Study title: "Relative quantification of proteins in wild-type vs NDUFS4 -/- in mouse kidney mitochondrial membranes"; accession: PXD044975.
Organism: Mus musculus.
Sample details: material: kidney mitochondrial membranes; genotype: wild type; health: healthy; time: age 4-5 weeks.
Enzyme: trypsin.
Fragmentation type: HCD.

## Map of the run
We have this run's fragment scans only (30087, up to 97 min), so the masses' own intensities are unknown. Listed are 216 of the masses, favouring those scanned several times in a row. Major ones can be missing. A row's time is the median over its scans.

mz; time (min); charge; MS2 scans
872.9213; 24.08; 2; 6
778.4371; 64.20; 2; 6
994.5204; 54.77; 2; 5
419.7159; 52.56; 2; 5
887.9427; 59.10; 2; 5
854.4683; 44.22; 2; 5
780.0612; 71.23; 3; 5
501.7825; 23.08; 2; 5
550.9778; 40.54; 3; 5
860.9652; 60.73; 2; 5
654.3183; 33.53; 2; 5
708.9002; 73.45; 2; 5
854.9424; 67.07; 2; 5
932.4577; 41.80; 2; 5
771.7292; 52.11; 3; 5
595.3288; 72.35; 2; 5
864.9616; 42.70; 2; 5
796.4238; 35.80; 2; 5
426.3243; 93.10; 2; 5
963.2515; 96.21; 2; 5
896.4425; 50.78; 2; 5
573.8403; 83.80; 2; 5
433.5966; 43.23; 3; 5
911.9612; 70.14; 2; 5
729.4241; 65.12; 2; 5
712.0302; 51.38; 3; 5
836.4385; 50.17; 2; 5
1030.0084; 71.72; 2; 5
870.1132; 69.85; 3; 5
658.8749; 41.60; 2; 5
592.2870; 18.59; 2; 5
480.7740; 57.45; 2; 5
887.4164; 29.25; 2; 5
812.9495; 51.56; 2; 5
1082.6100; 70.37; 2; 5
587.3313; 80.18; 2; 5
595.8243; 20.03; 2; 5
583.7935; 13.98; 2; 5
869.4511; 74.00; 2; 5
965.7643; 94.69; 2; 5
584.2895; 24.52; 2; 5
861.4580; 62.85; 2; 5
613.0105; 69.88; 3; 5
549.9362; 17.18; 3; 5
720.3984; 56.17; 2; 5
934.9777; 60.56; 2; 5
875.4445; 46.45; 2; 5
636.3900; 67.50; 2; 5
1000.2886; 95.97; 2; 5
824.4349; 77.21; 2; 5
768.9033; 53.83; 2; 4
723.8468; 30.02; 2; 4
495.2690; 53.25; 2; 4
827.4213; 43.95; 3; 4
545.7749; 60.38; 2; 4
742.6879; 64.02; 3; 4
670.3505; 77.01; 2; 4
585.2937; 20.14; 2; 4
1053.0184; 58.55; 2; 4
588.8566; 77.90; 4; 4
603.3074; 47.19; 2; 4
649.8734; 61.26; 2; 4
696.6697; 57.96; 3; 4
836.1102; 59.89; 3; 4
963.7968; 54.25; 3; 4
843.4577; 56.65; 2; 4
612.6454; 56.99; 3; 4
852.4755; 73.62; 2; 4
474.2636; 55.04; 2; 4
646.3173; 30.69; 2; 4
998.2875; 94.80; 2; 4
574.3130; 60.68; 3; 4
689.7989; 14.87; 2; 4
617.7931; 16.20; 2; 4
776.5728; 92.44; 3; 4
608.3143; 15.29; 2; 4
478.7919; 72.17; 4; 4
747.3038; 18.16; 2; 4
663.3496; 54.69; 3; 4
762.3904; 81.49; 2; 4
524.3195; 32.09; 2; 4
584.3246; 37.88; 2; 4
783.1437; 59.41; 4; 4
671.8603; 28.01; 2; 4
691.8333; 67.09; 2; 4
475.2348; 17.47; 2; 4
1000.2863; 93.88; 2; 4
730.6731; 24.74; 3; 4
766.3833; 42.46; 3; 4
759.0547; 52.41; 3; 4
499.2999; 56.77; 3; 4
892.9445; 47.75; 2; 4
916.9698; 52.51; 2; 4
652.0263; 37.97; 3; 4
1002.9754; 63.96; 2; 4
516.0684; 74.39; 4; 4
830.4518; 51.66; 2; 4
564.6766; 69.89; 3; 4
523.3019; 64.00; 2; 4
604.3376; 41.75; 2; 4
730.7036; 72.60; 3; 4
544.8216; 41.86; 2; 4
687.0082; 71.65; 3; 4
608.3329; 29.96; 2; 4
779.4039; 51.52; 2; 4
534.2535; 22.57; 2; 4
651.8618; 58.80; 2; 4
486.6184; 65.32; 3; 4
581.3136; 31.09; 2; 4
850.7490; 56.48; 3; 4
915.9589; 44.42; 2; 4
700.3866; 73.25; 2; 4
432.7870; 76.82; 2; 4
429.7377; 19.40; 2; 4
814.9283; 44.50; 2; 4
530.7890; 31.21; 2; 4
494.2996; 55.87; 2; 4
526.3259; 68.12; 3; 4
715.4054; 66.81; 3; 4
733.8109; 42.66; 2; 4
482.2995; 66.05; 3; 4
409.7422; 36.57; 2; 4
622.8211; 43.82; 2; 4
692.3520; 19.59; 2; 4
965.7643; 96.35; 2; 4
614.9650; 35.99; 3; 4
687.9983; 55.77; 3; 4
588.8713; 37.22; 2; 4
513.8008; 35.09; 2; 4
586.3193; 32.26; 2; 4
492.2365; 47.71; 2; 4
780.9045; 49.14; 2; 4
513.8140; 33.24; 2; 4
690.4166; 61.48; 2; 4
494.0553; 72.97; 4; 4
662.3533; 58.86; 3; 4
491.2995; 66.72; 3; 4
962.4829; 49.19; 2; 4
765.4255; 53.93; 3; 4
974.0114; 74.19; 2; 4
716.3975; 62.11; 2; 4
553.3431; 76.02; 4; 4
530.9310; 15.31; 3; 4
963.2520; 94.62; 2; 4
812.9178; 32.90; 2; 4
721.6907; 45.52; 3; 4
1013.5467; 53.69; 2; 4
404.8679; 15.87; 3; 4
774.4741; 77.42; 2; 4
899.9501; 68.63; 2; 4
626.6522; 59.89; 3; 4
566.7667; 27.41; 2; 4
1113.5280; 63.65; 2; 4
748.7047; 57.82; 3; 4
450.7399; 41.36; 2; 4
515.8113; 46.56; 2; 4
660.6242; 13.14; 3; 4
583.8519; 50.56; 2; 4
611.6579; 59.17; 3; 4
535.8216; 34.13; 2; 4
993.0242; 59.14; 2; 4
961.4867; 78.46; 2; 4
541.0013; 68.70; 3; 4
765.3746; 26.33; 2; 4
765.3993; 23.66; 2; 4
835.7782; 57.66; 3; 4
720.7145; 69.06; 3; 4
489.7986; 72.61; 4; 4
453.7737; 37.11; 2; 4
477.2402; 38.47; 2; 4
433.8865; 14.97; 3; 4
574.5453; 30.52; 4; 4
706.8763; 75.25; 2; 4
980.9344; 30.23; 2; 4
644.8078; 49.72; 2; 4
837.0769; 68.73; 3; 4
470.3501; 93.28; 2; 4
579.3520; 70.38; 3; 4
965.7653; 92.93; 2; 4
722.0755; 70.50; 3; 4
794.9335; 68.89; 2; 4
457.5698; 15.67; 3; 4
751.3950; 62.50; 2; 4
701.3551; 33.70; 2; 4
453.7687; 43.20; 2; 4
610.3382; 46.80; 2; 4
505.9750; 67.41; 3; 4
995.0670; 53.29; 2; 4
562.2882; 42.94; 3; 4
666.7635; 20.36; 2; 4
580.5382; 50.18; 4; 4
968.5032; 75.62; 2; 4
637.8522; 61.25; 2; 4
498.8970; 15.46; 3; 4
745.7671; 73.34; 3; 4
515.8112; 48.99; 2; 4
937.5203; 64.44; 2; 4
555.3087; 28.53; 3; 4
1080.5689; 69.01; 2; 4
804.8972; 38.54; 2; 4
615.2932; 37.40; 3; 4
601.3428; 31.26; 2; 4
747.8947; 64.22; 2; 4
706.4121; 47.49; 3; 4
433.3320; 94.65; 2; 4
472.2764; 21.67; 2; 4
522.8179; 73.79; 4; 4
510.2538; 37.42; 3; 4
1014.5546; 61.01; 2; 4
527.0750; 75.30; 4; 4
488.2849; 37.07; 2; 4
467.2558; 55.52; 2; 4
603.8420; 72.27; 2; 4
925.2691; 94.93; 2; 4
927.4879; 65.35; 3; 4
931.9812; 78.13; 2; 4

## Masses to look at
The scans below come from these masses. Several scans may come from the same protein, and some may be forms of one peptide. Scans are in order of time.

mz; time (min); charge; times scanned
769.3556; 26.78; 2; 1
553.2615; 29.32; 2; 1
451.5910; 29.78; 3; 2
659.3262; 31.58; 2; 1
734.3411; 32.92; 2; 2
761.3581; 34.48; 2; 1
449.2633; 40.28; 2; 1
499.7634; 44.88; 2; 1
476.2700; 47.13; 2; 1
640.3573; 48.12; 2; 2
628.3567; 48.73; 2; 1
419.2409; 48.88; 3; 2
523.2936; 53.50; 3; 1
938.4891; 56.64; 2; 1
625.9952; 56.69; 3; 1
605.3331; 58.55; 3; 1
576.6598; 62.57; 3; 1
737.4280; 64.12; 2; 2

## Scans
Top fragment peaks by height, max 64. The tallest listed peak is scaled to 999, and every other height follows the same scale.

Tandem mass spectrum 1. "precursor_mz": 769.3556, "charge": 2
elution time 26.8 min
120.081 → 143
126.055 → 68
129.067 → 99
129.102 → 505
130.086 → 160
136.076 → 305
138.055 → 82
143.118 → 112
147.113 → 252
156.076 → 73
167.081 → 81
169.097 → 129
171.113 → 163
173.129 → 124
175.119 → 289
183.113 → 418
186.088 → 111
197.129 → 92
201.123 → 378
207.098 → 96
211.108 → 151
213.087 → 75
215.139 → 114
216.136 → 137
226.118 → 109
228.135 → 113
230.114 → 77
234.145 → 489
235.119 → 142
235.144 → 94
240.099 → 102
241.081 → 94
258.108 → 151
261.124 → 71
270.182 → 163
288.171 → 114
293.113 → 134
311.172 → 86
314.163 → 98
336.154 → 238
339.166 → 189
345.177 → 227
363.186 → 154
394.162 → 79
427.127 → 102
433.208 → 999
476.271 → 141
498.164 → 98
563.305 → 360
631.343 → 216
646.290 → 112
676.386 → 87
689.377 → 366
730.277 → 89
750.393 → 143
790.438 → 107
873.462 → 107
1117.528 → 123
Top hit: EVQEDM[Oxidation]NLSLESK (99%)
Source protein: Cytochrome P450 7B1 (Cyp7b1, Q60991)
Ions assigned: 129.102 y1-H2O | 130.086 y1-NH3 | 147.113 y1 | 201.123 a2 | 211.108 b2-H2O | 216.136 y2-H2O | 234.145 y2 | 339.166 b3-H2O | 345.177 y3-H2O | 363.186 y3 | 476.271 y4 | 563.305 y5 | 646.290 y11-H2O++ | 676.386 y6 | 730.277 b6-H2O | 790.438 y7

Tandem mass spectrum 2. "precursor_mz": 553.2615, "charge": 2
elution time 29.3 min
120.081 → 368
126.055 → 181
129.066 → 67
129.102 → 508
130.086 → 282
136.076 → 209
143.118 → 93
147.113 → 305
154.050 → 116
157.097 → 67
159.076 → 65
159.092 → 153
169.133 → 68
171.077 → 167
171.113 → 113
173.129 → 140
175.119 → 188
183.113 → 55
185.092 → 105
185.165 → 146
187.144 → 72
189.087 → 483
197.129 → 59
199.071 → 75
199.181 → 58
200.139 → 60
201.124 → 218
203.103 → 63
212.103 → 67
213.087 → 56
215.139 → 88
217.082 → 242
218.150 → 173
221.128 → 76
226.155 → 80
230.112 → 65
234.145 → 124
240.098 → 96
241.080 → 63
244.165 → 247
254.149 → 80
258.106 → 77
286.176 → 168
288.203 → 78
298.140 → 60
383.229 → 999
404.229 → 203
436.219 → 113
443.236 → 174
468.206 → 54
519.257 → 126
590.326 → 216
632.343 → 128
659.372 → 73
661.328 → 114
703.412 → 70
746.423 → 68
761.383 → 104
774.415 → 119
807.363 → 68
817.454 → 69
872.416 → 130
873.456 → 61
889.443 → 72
Top hit: SEQELDWAK (99%)
Source protein: Sideroflexin-2 (Sfxn2, Q925N2)
Ions assigned: 129.102 y1-H2O | 130.086 y1-NH3 | 147.113 y1 | 159.092 W immonium | 189.087 a2 | 199.071 b2-H2O | 200.139 y2-H2O | 201.124 y2-NH3 | 217.082 b2 | 218.150 y2 | 404.229 y3 | 436.219 y7-H2O++ | 519.257 y4 | 632.343 y5 | 761.383 y6 | 872.416 y7-NH3 | 889.443 y7

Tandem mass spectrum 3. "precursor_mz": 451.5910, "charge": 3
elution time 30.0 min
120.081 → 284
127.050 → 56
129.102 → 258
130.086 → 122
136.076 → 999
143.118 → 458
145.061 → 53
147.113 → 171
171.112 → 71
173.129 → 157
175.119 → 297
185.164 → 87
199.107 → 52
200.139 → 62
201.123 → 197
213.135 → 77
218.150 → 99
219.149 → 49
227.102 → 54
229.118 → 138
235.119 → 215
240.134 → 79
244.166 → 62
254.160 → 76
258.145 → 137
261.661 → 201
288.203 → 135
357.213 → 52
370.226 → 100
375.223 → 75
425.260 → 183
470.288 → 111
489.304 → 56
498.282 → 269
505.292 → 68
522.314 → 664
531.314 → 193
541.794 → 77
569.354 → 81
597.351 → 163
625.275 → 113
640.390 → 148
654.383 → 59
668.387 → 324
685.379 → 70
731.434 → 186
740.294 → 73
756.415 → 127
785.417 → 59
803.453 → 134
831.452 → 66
Top hit: RPPFVAYPHLR (99%)
Source protein: Cytochrome c oxidase subunit 6A1, mitochondrial (Cox6a1, P43024)
Ions assigned: 120.081 F immonium | 136.076 Y immonium | 143.118 int(VA-CO) | 171.112 int(VA) | 175.119 y1 | 213.135 y3++ | 235.119 int(PH) | 254.160 b2 | 261.661 y4++ | 288.203 y2 | 425.260 y3 | 470.288 a4 | 498.282 b4 | 505.292 y4-NH3 | 522.314 y4 | 541.794 y9-NH3++ | 569.354 a5 | 597.351 b5 | 640.390 a6 | 668.387 b6 | 685.379 y5 | 756.415 y6 | 803.453 a7 | 831.452 b7

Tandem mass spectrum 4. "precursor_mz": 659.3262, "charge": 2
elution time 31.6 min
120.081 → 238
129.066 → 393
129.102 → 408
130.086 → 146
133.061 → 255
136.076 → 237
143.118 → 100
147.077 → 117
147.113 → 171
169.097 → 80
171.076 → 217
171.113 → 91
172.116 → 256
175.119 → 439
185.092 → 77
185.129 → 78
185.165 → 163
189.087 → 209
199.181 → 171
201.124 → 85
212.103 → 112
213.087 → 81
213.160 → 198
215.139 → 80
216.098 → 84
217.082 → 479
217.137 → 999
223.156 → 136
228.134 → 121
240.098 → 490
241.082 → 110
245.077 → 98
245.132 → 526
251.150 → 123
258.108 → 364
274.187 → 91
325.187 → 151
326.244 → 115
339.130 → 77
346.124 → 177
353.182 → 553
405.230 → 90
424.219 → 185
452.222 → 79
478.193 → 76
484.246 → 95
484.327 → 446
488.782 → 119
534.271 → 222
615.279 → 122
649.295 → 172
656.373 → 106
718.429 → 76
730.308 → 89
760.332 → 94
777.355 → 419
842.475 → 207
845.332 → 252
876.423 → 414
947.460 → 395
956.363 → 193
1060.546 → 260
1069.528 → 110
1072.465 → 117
Top hit: EQLAVQDEMVR (99%)
Source protein: MICOS complex subunit Mic25 (Chchd6, Q91VN4)
Ions assigned: 175.119 y1 | 240.098 b2-H2O | 241.082 b2-NH3 | 258.108 b2 | 274.187 y2 | 353.182 b3-H2O | 405.230 y3 | 424.219 b4-H2O | 534.271 y4 | 649.295 y5 | 760.332 y6-NH3 | 777.355 y6 | 876.423 y7 | 947.460 y8 | 1060.546 y9

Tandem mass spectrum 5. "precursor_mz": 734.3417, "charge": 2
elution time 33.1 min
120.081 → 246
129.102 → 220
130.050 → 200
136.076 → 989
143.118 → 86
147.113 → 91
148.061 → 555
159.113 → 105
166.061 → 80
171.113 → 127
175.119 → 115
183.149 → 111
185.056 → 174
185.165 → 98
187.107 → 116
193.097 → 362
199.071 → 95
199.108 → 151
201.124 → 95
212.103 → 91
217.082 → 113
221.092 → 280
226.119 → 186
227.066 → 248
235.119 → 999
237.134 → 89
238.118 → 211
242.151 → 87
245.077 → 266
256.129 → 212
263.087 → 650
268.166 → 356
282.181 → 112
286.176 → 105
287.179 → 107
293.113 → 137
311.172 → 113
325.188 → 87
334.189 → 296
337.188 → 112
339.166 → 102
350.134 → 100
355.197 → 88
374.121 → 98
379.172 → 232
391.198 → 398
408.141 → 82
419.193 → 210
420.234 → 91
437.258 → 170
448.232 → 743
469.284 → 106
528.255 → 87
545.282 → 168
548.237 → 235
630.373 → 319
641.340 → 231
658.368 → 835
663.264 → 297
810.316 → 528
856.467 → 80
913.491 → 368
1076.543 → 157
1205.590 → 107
Top hit: PHVNPLPTGYEDE (99%)
Source protein: Cytochrome c oxidase subunit 6A1, mitochondrial (Cox6a1, P43024)
Ions assigned: 130.050 y1-H2O | 136.076 Y immonium | 148.061 y1 | 171.113 int(PT-CO) | 193.097 int(GY-CO) | 199.108 int(PT) | 212.103 int(NP) | 221.092 int(GY) | 235.119 b2 | 237.134 int(HV) | 238.118 int(PTG-H2O) | 245.077 y2-H2O | 256.129 int(PTG) | 263.087 y2 | 293.113 int(YE) | 311.172 int(VNP) | 325.188 int(NPL) | 334.189 b3 | 350.134 int(GYE) | 374.121 y3-H2O | 408.141 int(YED) | 419.193 int(PTGY) | 420.234 a4 | 448.232 b4 | 528.255 b5-NH3 | 545.282 b5 | 548.237 int(PTGYE) | 630.373 a6 | 641.340 b6-NH3 | 658.368 b6 | 663.264 int(PTGYED) | 810.316 y7 | 856.467 b8 | 913.491 b9 | 1076.543 b10 | 1205.590 b11

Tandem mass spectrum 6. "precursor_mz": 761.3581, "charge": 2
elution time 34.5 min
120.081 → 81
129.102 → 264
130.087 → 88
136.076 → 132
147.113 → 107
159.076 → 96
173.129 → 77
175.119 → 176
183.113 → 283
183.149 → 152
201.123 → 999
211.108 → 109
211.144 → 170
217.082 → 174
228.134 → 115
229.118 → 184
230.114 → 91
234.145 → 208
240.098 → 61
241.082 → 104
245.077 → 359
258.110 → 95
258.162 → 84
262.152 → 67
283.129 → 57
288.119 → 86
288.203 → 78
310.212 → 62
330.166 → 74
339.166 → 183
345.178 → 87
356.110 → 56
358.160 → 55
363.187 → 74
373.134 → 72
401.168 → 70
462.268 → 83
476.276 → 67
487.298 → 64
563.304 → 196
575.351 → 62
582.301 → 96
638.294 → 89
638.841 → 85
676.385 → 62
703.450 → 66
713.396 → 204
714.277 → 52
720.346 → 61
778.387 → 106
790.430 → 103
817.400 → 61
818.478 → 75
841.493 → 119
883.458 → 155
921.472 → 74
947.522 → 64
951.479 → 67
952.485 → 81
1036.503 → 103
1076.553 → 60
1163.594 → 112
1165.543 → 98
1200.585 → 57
Against scan 1, the neutral mass is about 15.99 Da lighter. Recurring here: scan 1's y1, y2, y3, y4, y5, y6 and y7.
Top hit: EVQEDMNLSLESK (99%)
Source protein: Cytochrome P450 7B1 (Cyp7b1, Q60991)
Ions assigned: 129.102 y1-H2O | 130.087 y1-NH3 | 147.113 y1 | 201.123 a2 | 211.108 b2-H2O | 229.118 b2 | 234.145 y2 | 330.166 int(SLE) | 339.166 b3-H2O | 345.178 y3-H2O | 363.187 y3 | 373.134 int(QED) | 476.276 y4 | 563.304 y5 | 638.294 y11-H2O++ | 676.385 y6 | 714.277 b6-H2O | 790.430 y7 | 921.472 y8 | 1036.503 y9 | 1165.543 y10

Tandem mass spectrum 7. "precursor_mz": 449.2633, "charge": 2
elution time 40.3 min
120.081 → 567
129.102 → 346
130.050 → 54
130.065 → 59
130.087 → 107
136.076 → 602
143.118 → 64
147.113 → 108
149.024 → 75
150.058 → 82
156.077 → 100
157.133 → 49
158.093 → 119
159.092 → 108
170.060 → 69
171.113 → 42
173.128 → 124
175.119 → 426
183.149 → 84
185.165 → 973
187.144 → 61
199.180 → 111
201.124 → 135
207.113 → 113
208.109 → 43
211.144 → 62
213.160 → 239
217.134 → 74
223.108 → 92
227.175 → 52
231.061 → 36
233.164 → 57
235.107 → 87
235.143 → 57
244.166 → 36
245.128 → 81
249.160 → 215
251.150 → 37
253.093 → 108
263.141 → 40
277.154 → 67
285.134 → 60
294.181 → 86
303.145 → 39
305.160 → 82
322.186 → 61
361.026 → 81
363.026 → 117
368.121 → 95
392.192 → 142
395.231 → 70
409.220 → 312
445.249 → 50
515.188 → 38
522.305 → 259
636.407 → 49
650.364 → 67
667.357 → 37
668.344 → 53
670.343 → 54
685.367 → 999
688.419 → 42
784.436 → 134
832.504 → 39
Top hit: LVYISFR (99%)
Source protein: Carbonic anhydrase 12 (Ca12, Q8CI85)
Ions assigned: 120.081 F immonium | 136.076 Y immonium | 158.093 y1-NH3 | 173.128 int(IS-CO) | 175.119 y1 | 185.165 a2 | 201.124 int(IS) | 207.113 int(SF-CO) | 213.160 b2 | 235.107 int(SF) | 235.143 int(VY-CO) | 249.160 int(YI-CO) | 263.141 int(VY) | 277.154 int(YI) | 305.160 y2-NH3 | 322.186 y2 | 392.192 y3-NH3 | 409.220 y3 | 522.305 y4 | 667.357 y5-H2O | 668.344 y5-NH3 | 685.367 y5 | 784.436 y6

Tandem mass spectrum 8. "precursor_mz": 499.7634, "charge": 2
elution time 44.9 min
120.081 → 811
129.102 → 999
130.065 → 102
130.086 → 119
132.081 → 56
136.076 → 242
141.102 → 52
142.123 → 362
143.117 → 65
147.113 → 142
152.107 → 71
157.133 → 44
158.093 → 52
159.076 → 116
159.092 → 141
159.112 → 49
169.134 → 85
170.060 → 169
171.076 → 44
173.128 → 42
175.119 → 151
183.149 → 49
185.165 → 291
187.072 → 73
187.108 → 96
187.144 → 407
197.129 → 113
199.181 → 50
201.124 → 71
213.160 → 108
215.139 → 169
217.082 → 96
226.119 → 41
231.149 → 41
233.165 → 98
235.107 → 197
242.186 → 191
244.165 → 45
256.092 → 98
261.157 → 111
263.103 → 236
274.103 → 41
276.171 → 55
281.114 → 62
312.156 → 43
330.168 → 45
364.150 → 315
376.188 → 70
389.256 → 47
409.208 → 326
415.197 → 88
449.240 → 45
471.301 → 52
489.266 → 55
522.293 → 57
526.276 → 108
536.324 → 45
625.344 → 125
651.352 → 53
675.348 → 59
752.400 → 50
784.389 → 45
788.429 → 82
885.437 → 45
Top hit: ITDFIKFD (99%)
Source protein: Small ribosomal subunit protein eS4 (Rps4x, P62702)
Ions assigned: 120.081 F immonium | 187.144 a2 | 197.129 b2-H2O | 215.139 b2 | 263.103 y2-H2O | 281.114 y2 | 312.156 b3-H2O | 330.168 b3 | 364.150 int(TDF) | 376.188 int(DFI) | 389.256 int(FIK) | 409.208 y3 | 522.293 y4 | 536.324 int(FIKF) | 651.352 y5-H2O | 784.389 y6 | 885.437 y7

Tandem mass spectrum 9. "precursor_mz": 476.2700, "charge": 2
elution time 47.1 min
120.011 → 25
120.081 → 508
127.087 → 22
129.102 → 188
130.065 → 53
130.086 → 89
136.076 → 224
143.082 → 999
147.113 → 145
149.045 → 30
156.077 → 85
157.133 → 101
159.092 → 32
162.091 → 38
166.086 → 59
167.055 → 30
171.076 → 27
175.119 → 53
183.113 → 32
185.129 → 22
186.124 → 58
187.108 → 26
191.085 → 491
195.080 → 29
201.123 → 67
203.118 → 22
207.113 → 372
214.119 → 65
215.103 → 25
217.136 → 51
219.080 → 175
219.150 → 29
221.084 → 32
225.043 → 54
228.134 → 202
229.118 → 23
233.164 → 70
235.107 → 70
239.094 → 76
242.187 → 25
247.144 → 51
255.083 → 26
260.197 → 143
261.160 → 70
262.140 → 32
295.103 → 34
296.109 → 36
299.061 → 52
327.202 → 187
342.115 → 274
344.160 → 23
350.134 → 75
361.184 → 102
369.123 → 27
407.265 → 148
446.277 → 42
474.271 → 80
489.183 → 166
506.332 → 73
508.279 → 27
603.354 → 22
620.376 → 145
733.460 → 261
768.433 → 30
Top hit: SMLNVFLK (99%)
Source protein: Cytochrome c oxidase subunit 6A1, mitochondrial (Cox6a1, P43024)
Ions assigned: 120.081 F immonium | 129.102 y1-H2O | 130.086 y1-NH3 | 147.113 y1 | 191.085 a2 | 219.080 b2 | 242.187 y2-H2O | 260.197 y2 | 327.202 int(LNV) | 361.184 int(NVF) | 407.265 y3 | 474.271 int(LNVF) | 506.332 y4 | 603.354 y5-NH3 | 620.376 y5 | 733.460 y6

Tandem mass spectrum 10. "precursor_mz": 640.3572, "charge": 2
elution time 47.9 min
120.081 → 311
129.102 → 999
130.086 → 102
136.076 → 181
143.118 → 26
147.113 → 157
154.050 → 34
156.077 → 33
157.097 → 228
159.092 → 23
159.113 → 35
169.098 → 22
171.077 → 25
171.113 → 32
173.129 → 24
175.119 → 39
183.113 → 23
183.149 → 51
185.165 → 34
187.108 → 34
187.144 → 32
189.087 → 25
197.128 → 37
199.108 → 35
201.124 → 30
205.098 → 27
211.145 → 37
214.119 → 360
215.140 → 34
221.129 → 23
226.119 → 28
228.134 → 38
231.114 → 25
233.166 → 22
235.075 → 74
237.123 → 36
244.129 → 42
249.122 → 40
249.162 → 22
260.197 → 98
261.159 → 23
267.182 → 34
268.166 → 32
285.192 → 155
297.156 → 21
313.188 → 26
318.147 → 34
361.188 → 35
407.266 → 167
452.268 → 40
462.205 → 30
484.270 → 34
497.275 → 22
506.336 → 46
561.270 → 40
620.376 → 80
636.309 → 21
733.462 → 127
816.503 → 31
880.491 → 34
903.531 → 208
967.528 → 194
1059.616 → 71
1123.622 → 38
Relative to scan 9, this peptide measures about 328.17 Da heavier. The peaks in common include scan 9's y1, y2, y3, y4, y5 and y6.
Top hit: GVGVSM[Oxidation]LNVFLK (99%)
Source protein: Cytochrome c oxidase subunit 6A1, mitochondrial (Cox6a1, P43024)
Ions assigned: 120.081 F immonium | 129.102 a2 | 130.086 y1-NH3 | 147.113 y1 | 157.097 b2 | 159.113 int(VS-CO) | 169.098 int(VS-H2O) | 187.108 int(VS) | 214.119 b3 | 226.119 int(GVS-H2O) | 228.134 int(LN) | 233.166 int(FL-CO) | 235.075 int(SM[Oxidation]) | 244.129 int(GVS) | 260.197 y2 | 261.159 int(FL) | 285.192 a4 | 313.188 b4 | 361.188 int(NVF) | 407.266 y3 | 452.268 y8-CH4SO++ | 462.205 int(SM[Oxidation]LN) | 484.270 y8++ | 506.336 y4 | 620.376 y5 | 733.462 y6 | 816.503 y7-CH4SO | 880.491 y7 | 903.531 y8-CH4SO | 967.528 y8 | 1059.616 y10-CH4SO | 1123.622 y10

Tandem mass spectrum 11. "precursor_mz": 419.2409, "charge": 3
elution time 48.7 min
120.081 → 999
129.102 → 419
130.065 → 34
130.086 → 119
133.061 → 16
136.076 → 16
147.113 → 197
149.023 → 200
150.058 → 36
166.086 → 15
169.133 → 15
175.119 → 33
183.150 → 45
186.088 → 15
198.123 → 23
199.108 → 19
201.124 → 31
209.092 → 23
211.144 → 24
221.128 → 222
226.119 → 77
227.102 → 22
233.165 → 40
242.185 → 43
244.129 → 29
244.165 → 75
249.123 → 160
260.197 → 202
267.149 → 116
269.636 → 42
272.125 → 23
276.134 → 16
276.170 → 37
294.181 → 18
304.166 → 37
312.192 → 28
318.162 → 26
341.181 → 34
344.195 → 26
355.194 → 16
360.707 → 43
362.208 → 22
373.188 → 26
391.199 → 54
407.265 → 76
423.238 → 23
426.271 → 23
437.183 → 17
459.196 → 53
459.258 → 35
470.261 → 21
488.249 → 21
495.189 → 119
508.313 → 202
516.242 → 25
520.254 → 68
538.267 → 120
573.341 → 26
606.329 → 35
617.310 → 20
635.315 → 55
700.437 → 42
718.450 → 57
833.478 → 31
Top hit: FFKDPLTFLK (99%)
Source protein: Cytochrome P450 7B1 (Cyp7b1, Q60991)
Ions assigned: 120.081 F immonium | 129.102 y1-H2O | 130.086 y1-NH3 | 147.113 y1 | 183.150 int(PL-CO) | 211.144 int(PL) | 221.128 int(TF-CO) | 242.185 y2-H2O | 244.129 int(KD) | 249.123 int(TF) | 260.197 y2 | 267.149 a2 | 269.636 b4++ | 276.170 int(FK) | 294.181 int(PLT-H2O) | 312.192 int(PLT) | 318.162 b5++ | 341.181 int(KDP) | 344.195 int(LTF-H2O) | 362.208 int(LTF) | 391.199 int(FKD) | 407.265 y3 | 423.238 b3 | 459.258 int(PLTF) | 488.249 int(FKDP) | 508.313 y4 | 520.254 b4-H2O | 538.267 b4 | 617.310 b5-H2O | 635.315 b5 | 700.437 y6-H2O | 718.450 y6 | 833.478 y7

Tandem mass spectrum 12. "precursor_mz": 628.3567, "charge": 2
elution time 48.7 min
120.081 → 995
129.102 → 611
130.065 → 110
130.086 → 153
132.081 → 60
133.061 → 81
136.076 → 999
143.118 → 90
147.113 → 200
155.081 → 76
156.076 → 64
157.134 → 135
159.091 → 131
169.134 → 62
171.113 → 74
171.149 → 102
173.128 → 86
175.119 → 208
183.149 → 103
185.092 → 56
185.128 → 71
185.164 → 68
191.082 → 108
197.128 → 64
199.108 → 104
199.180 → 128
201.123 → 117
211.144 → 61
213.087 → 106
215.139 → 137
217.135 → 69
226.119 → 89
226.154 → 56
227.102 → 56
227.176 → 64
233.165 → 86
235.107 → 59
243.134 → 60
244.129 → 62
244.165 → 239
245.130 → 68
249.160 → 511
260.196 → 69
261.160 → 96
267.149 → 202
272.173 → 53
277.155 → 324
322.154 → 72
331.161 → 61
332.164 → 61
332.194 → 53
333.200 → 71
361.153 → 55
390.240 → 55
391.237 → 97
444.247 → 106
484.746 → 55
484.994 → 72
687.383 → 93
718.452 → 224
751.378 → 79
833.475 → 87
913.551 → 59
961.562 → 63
The same neutral mass as scan 11, in a different charge state and at about the same time. The peaks in common include scan 11's y1, y2, y6 and y7.
Top hit: FFKDPLTFLK (99%)
Source protein: Cytochrome P450 7B1 (Cyp7b1, Q60991)
Ions assigned: 120.081 F immonium | 129.102 y1-H2O | 130.086 y1-NH3 | 147.113 y1 | 260.196 y2 | 267.149 a2 | 390.240 y3-NH3 | 718.452 y6 | 833.475 y7 | 961.562 y8

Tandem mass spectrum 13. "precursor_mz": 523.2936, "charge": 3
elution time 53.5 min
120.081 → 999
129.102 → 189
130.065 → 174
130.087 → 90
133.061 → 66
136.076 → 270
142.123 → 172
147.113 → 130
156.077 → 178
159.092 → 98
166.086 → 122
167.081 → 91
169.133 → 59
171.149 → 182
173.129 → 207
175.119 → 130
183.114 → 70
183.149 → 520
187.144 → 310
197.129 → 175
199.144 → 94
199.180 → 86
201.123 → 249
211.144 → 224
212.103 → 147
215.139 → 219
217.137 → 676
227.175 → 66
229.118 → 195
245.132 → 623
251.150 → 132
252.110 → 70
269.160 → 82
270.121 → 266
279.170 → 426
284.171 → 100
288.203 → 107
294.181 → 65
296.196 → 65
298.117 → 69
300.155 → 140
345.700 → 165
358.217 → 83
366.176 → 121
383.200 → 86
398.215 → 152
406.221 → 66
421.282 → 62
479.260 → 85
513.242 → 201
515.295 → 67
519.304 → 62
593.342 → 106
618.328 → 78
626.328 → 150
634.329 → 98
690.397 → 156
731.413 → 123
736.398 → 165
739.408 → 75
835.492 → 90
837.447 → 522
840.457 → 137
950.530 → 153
Top hit: KGDFVALFPPLIHN (99%)
Source protein: Cytochrome P450 7B1 (Cyp7b1, Q60991)
Ions assigned: 120.081 F immonium | 133.061 y1 | 252.110 y2-H2O | 270.121 y2 | 345.700 y6++ | 366.176 y3-NH3 | 383.200 y3 | 421.282 int(PPLI) | 479.260 y4-NH3 | 593.342 y5 | 618.328 b6 | 690.397 y6 | 731.413 b7 | 837.447 y7 | 950.530 y8

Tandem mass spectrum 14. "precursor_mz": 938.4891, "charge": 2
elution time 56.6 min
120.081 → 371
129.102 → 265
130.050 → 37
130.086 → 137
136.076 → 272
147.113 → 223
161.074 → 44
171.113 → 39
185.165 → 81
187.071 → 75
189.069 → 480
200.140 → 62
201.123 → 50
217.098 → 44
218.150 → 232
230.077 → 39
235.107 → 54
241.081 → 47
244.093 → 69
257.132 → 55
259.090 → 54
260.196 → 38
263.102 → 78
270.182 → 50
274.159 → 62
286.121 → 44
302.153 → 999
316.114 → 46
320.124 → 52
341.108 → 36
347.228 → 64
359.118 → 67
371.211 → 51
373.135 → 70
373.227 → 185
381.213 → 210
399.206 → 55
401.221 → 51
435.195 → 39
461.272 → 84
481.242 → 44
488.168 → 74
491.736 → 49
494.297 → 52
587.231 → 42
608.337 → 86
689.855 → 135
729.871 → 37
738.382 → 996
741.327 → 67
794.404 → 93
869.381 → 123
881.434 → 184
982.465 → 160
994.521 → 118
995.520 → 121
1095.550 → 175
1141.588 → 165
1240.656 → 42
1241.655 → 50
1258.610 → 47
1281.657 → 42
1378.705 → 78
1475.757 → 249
Top hit: MGLVPPGTQMEQLLYAK (99%)
Source protein: Sideroflexin-2 (Sfxn2, Q925N2)
Ions assigned: 129.102 y1-H2O | 130.086 y1-NH3 | 136.076 Y immonium | 147.113 y1 | 161.074 a2 | 171.113 int(GL) | 189.069 b2 | 200.140 y2-H2O | 201.123 y2-NH3 | 218.150 y2 | 235.107 int(YA) | 270.182 int(GLV) | 274.159 a3 | 302.153 b3 | 373.227 a4 | 381.213 y3 | 401.221 b4 | 481.242 int(PPGTQ) | 494.297 y4 | 689.855 y12++ | 729.871 y13-NH3++ | 738.382 y13++ | 995.520 y8 | 1281.657 y11 | 1378.705 y12 | 1475.757 y13
Another precursor seems to contribute: FDGGEEVFLSGEFNSLK [z=2] - 260.196 y2 | 263.102 b2 | 320.124 b3 | 347.228 y3 | 461.272 y4 | 608.337 y5 | 794.404 y7 | 881.434 y8 | 994.521 y9 | 1141.588 y10 | 1240.656 y11

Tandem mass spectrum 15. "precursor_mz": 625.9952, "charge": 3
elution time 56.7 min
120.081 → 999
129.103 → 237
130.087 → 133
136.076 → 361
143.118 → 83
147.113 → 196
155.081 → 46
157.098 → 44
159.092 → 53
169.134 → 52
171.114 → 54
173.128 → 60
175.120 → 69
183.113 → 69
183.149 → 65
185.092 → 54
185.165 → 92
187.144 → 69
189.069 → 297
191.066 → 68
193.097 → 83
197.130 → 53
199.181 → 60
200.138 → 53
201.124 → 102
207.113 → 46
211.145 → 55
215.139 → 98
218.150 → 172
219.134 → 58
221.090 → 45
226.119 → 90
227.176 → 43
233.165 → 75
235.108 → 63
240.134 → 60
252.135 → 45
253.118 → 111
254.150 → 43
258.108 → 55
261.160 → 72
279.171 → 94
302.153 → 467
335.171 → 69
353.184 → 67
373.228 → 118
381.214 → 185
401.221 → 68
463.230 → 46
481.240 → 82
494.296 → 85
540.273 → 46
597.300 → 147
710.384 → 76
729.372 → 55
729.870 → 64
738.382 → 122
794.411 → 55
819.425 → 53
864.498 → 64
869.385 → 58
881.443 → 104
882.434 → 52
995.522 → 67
Same neutral mass as scan 14, in a different charge state and at about the same time. Shared peaks include scan 14's b3, b4, y1, y2, y3, y4, y8 and y13++.
Top hit: MGLVPPGTQMEQLLYAK (99%)
Source protein: Sideroflexin-2 (Sfxn2, Q925N2)
Ions assigned: 129.103 y1-H2O | 130.087 y1-NH3 | 136.076 Y immonium | 147.113 y1 | 189.069 b2 | 200.138 y2-H2O | 201.124 y2-NH3 | 218.150 y2 | 252.135 int(PPG) | 302.153 b3 | 353.184 int(PPGT) | 373.228 a4 | 381.214 y3 | 401.221 b4 | 481.240 int(PPGTQ) | 494.296 y4 | 729.372 y13-H2O++ | 729.870 y13-NH3++ | 738.382 y13++ | 995.522 y8

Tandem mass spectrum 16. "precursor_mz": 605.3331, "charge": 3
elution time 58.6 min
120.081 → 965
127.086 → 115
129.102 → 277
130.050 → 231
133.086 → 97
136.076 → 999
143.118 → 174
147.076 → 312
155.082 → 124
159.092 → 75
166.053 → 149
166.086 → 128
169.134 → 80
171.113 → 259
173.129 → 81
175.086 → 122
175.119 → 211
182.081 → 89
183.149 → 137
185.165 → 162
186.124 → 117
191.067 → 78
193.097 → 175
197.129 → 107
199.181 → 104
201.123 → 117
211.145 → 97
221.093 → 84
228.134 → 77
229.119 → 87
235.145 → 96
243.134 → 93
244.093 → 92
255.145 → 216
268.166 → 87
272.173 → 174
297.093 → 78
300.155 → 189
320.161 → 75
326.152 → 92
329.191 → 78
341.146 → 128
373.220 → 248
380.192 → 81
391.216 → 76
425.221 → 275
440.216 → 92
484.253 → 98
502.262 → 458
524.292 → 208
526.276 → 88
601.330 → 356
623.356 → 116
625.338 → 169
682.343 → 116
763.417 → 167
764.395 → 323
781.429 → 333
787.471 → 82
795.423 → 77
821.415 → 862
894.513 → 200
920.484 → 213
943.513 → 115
Top hit: TPPMVVVGIVGYVETPR (99%)
Source protein: Large ribosomal subunit protein uL3 (Rpl3, P27659)
Ions assigned: 136.076 Y immonium | 171.113 a2 | 175.119 y1 | 193.097 int(GY-CO) | 201.123 int(VE-CO) | 221.093 int(GY) | 229.119 int(VE) | 255.145 y2-NH3 | 268.166 a3 | 272.173 y2 | 320.161 int(VGY) | 326.152 int(PPM) | 373.220 y3 | 425.221 int(PPMV) | 484.253 y4-H2O | 502.262 y4 | 524.292 int(PPMVV) | 526.276 b5 | 601.330 y5 | 623.356 int(PPMVVV) | 625.338 b6 | 763.417 b8-H2O | 764.395 y6 | 781.429 b8 | 821.415 y7 | 894.513 b9 | 920.484 y8

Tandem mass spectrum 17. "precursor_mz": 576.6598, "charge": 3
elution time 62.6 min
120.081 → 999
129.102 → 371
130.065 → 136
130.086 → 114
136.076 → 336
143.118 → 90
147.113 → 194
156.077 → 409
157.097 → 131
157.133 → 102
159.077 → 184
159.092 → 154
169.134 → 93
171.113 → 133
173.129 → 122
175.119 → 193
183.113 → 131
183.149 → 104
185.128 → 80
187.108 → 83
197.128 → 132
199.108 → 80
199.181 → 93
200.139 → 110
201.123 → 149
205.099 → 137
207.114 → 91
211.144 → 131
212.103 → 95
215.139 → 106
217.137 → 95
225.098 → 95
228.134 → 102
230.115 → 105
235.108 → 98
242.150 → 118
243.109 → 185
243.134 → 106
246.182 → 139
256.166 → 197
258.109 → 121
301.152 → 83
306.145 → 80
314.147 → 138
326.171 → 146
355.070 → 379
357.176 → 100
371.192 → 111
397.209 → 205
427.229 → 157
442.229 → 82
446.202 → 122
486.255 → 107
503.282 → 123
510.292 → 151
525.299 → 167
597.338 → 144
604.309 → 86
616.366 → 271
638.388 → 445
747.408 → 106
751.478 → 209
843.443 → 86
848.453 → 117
Top hit: KPLDALLETMIQEVK (99%)
Source protein: Cytochrome P450 7B1 (Cyp7b1, Q60991)
Ions assigned: 129.102 y1-H2O | 130.086 y1-NH3 | 147.113 y1 | 246.182 y2 | 486.255 y4-NH3 | 503.282 y4 | 525.299 b5 | 616.366 y5 | 638.388 b6 | 747.408 y6 | 751.478 b7 | 848.453 y7

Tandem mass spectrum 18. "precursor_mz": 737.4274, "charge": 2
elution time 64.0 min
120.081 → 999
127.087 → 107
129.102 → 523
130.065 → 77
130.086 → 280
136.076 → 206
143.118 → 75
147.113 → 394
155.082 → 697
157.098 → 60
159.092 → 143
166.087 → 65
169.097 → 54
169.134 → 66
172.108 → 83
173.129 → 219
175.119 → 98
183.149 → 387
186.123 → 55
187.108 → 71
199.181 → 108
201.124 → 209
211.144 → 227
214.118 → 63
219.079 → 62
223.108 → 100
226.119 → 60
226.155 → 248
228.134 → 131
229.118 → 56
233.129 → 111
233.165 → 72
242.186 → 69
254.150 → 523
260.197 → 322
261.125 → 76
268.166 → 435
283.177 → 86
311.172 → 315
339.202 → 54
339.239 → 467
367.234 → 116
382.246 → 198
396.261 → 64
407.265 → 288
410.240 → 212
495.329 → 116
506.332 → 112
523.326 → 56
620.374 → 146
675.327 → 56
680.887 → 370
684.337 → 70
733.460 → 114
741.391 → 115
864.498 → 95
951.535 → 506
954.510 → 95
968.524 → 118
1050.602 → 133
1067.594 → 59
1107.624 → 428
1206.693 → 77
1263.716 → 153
Compared with scan 9, this peptide measures about 522.31 Da heavier. Shared peaks include that scan's y1, y2, y3, y4, y5 and y6. Moved by the same mass: scan 9's b2 to 741.391 (b8 here).
Top hit: LPGVGVSMLNVFLK (99%)
Source protein: Cytochrome c oxidase subunit 6A1, mitochondrial (Cox6a1, P43024)
Ions assigned: 120.081 F immonium | 127.087 int(PG-CO) | 129.102 y1-H2O | 130.086 y1-NH3 | 147.113 y1 | 155.082 int(PG) | 157.098 int(GV) | 169.097 int(VS-H2O) | 183.149 a2 | 186.123 int(NV-CO) | 187.108 int(VS) | 211.144 b2 | 214.118 int(NV) | 219.079 int(SM) | 228.134 int(LN) | 242.186 y2-H2O | 254.150 int(PGV) | 260.197 y2 | 268.166 b3 | 311.172 int(PGVG) | 339.239 a4 | 367.234 b4 | 407.265 y3 | 410.240 int(PGVGV) | 495.329 a6 | 506.332 y4 | 523.326 b6 | 620.374 y5 | 680.887 y13++ | 733.460 y6 | 741.391 b8 | 864.498 y7 | 951.535 y8 | 968.524 b10 | 1050.602 y9 | 1067.594 b11 | 1107.624 y10 | 1206.693 y11 | 1263.716 y12

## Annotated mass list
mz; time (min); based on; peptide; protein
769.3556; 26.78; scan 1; EVQEDM[Oxidation]NLSLESK; Cyp7b1
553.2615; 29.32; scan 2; SEQELDWAK; Sfxn2
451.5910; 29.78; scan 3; RPPFVAYPHLR; Cox6a1
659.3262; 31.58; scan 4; EQLAVQDEMVR; Chchd6
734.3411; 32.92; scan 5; PHVNPLPTGYEDE; Cox6a1
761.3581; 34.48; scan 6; EVQEDMNLSLESK; Cyp7b1
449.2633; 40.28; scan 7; LVYISFR; Ca12
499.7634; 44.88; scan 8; ITDFIKFD; Rps4x
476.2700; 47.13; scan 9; SMLNVFLK; Cox6a1
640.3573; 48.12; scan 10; GVGVSM[Oxidation]LNVFLK; Cox6a1
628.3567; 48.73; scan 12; FFKDPLTFLK; Cyp7b1
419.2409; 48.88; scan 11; FFKDPLTFLK; Cyp7b1
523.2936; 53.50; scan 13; KGDFVALFPPLIHN; Cyp7b1
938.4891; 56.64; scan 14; MGLVPPGTQMEQLLYAK; Sfxn2
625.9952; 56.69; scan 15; MGLVPPGTQMEQLLYAK; Sfxn2
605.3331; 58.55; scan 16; TPPMVVVGIVGYVETPR; Rpl3
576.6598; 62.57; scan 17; KPLDALLETMIQEVK; Cyp7b1
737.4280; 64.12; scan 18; LPGVGVSMLNVFLK; Cox6a1

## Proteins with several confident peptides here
- Scans 1, 6, 11, 12, 13 and 17: 4 peptides of Cytochrome P450 7B1 (Cyp7b1, Q60991). These scans cover residues 60-69, 146-160, 369-381 and 387-400 of its 507 residues.
- Scans 2, 14 and 15: 2 peptides of Sideroflexin-2 (Sfxn2, Q925N2). These scans cover residues 39-47 and 55-71 of its 322 residues.
- Scans 3, 5, 9, 10 and 18: 5 peptides of Cytochrome c oxidase subunit 6A1, mitochondrial (Cox6a1, P43024). These scans cover residues 49-62, 70-80 and 99-111 of its 111 residues.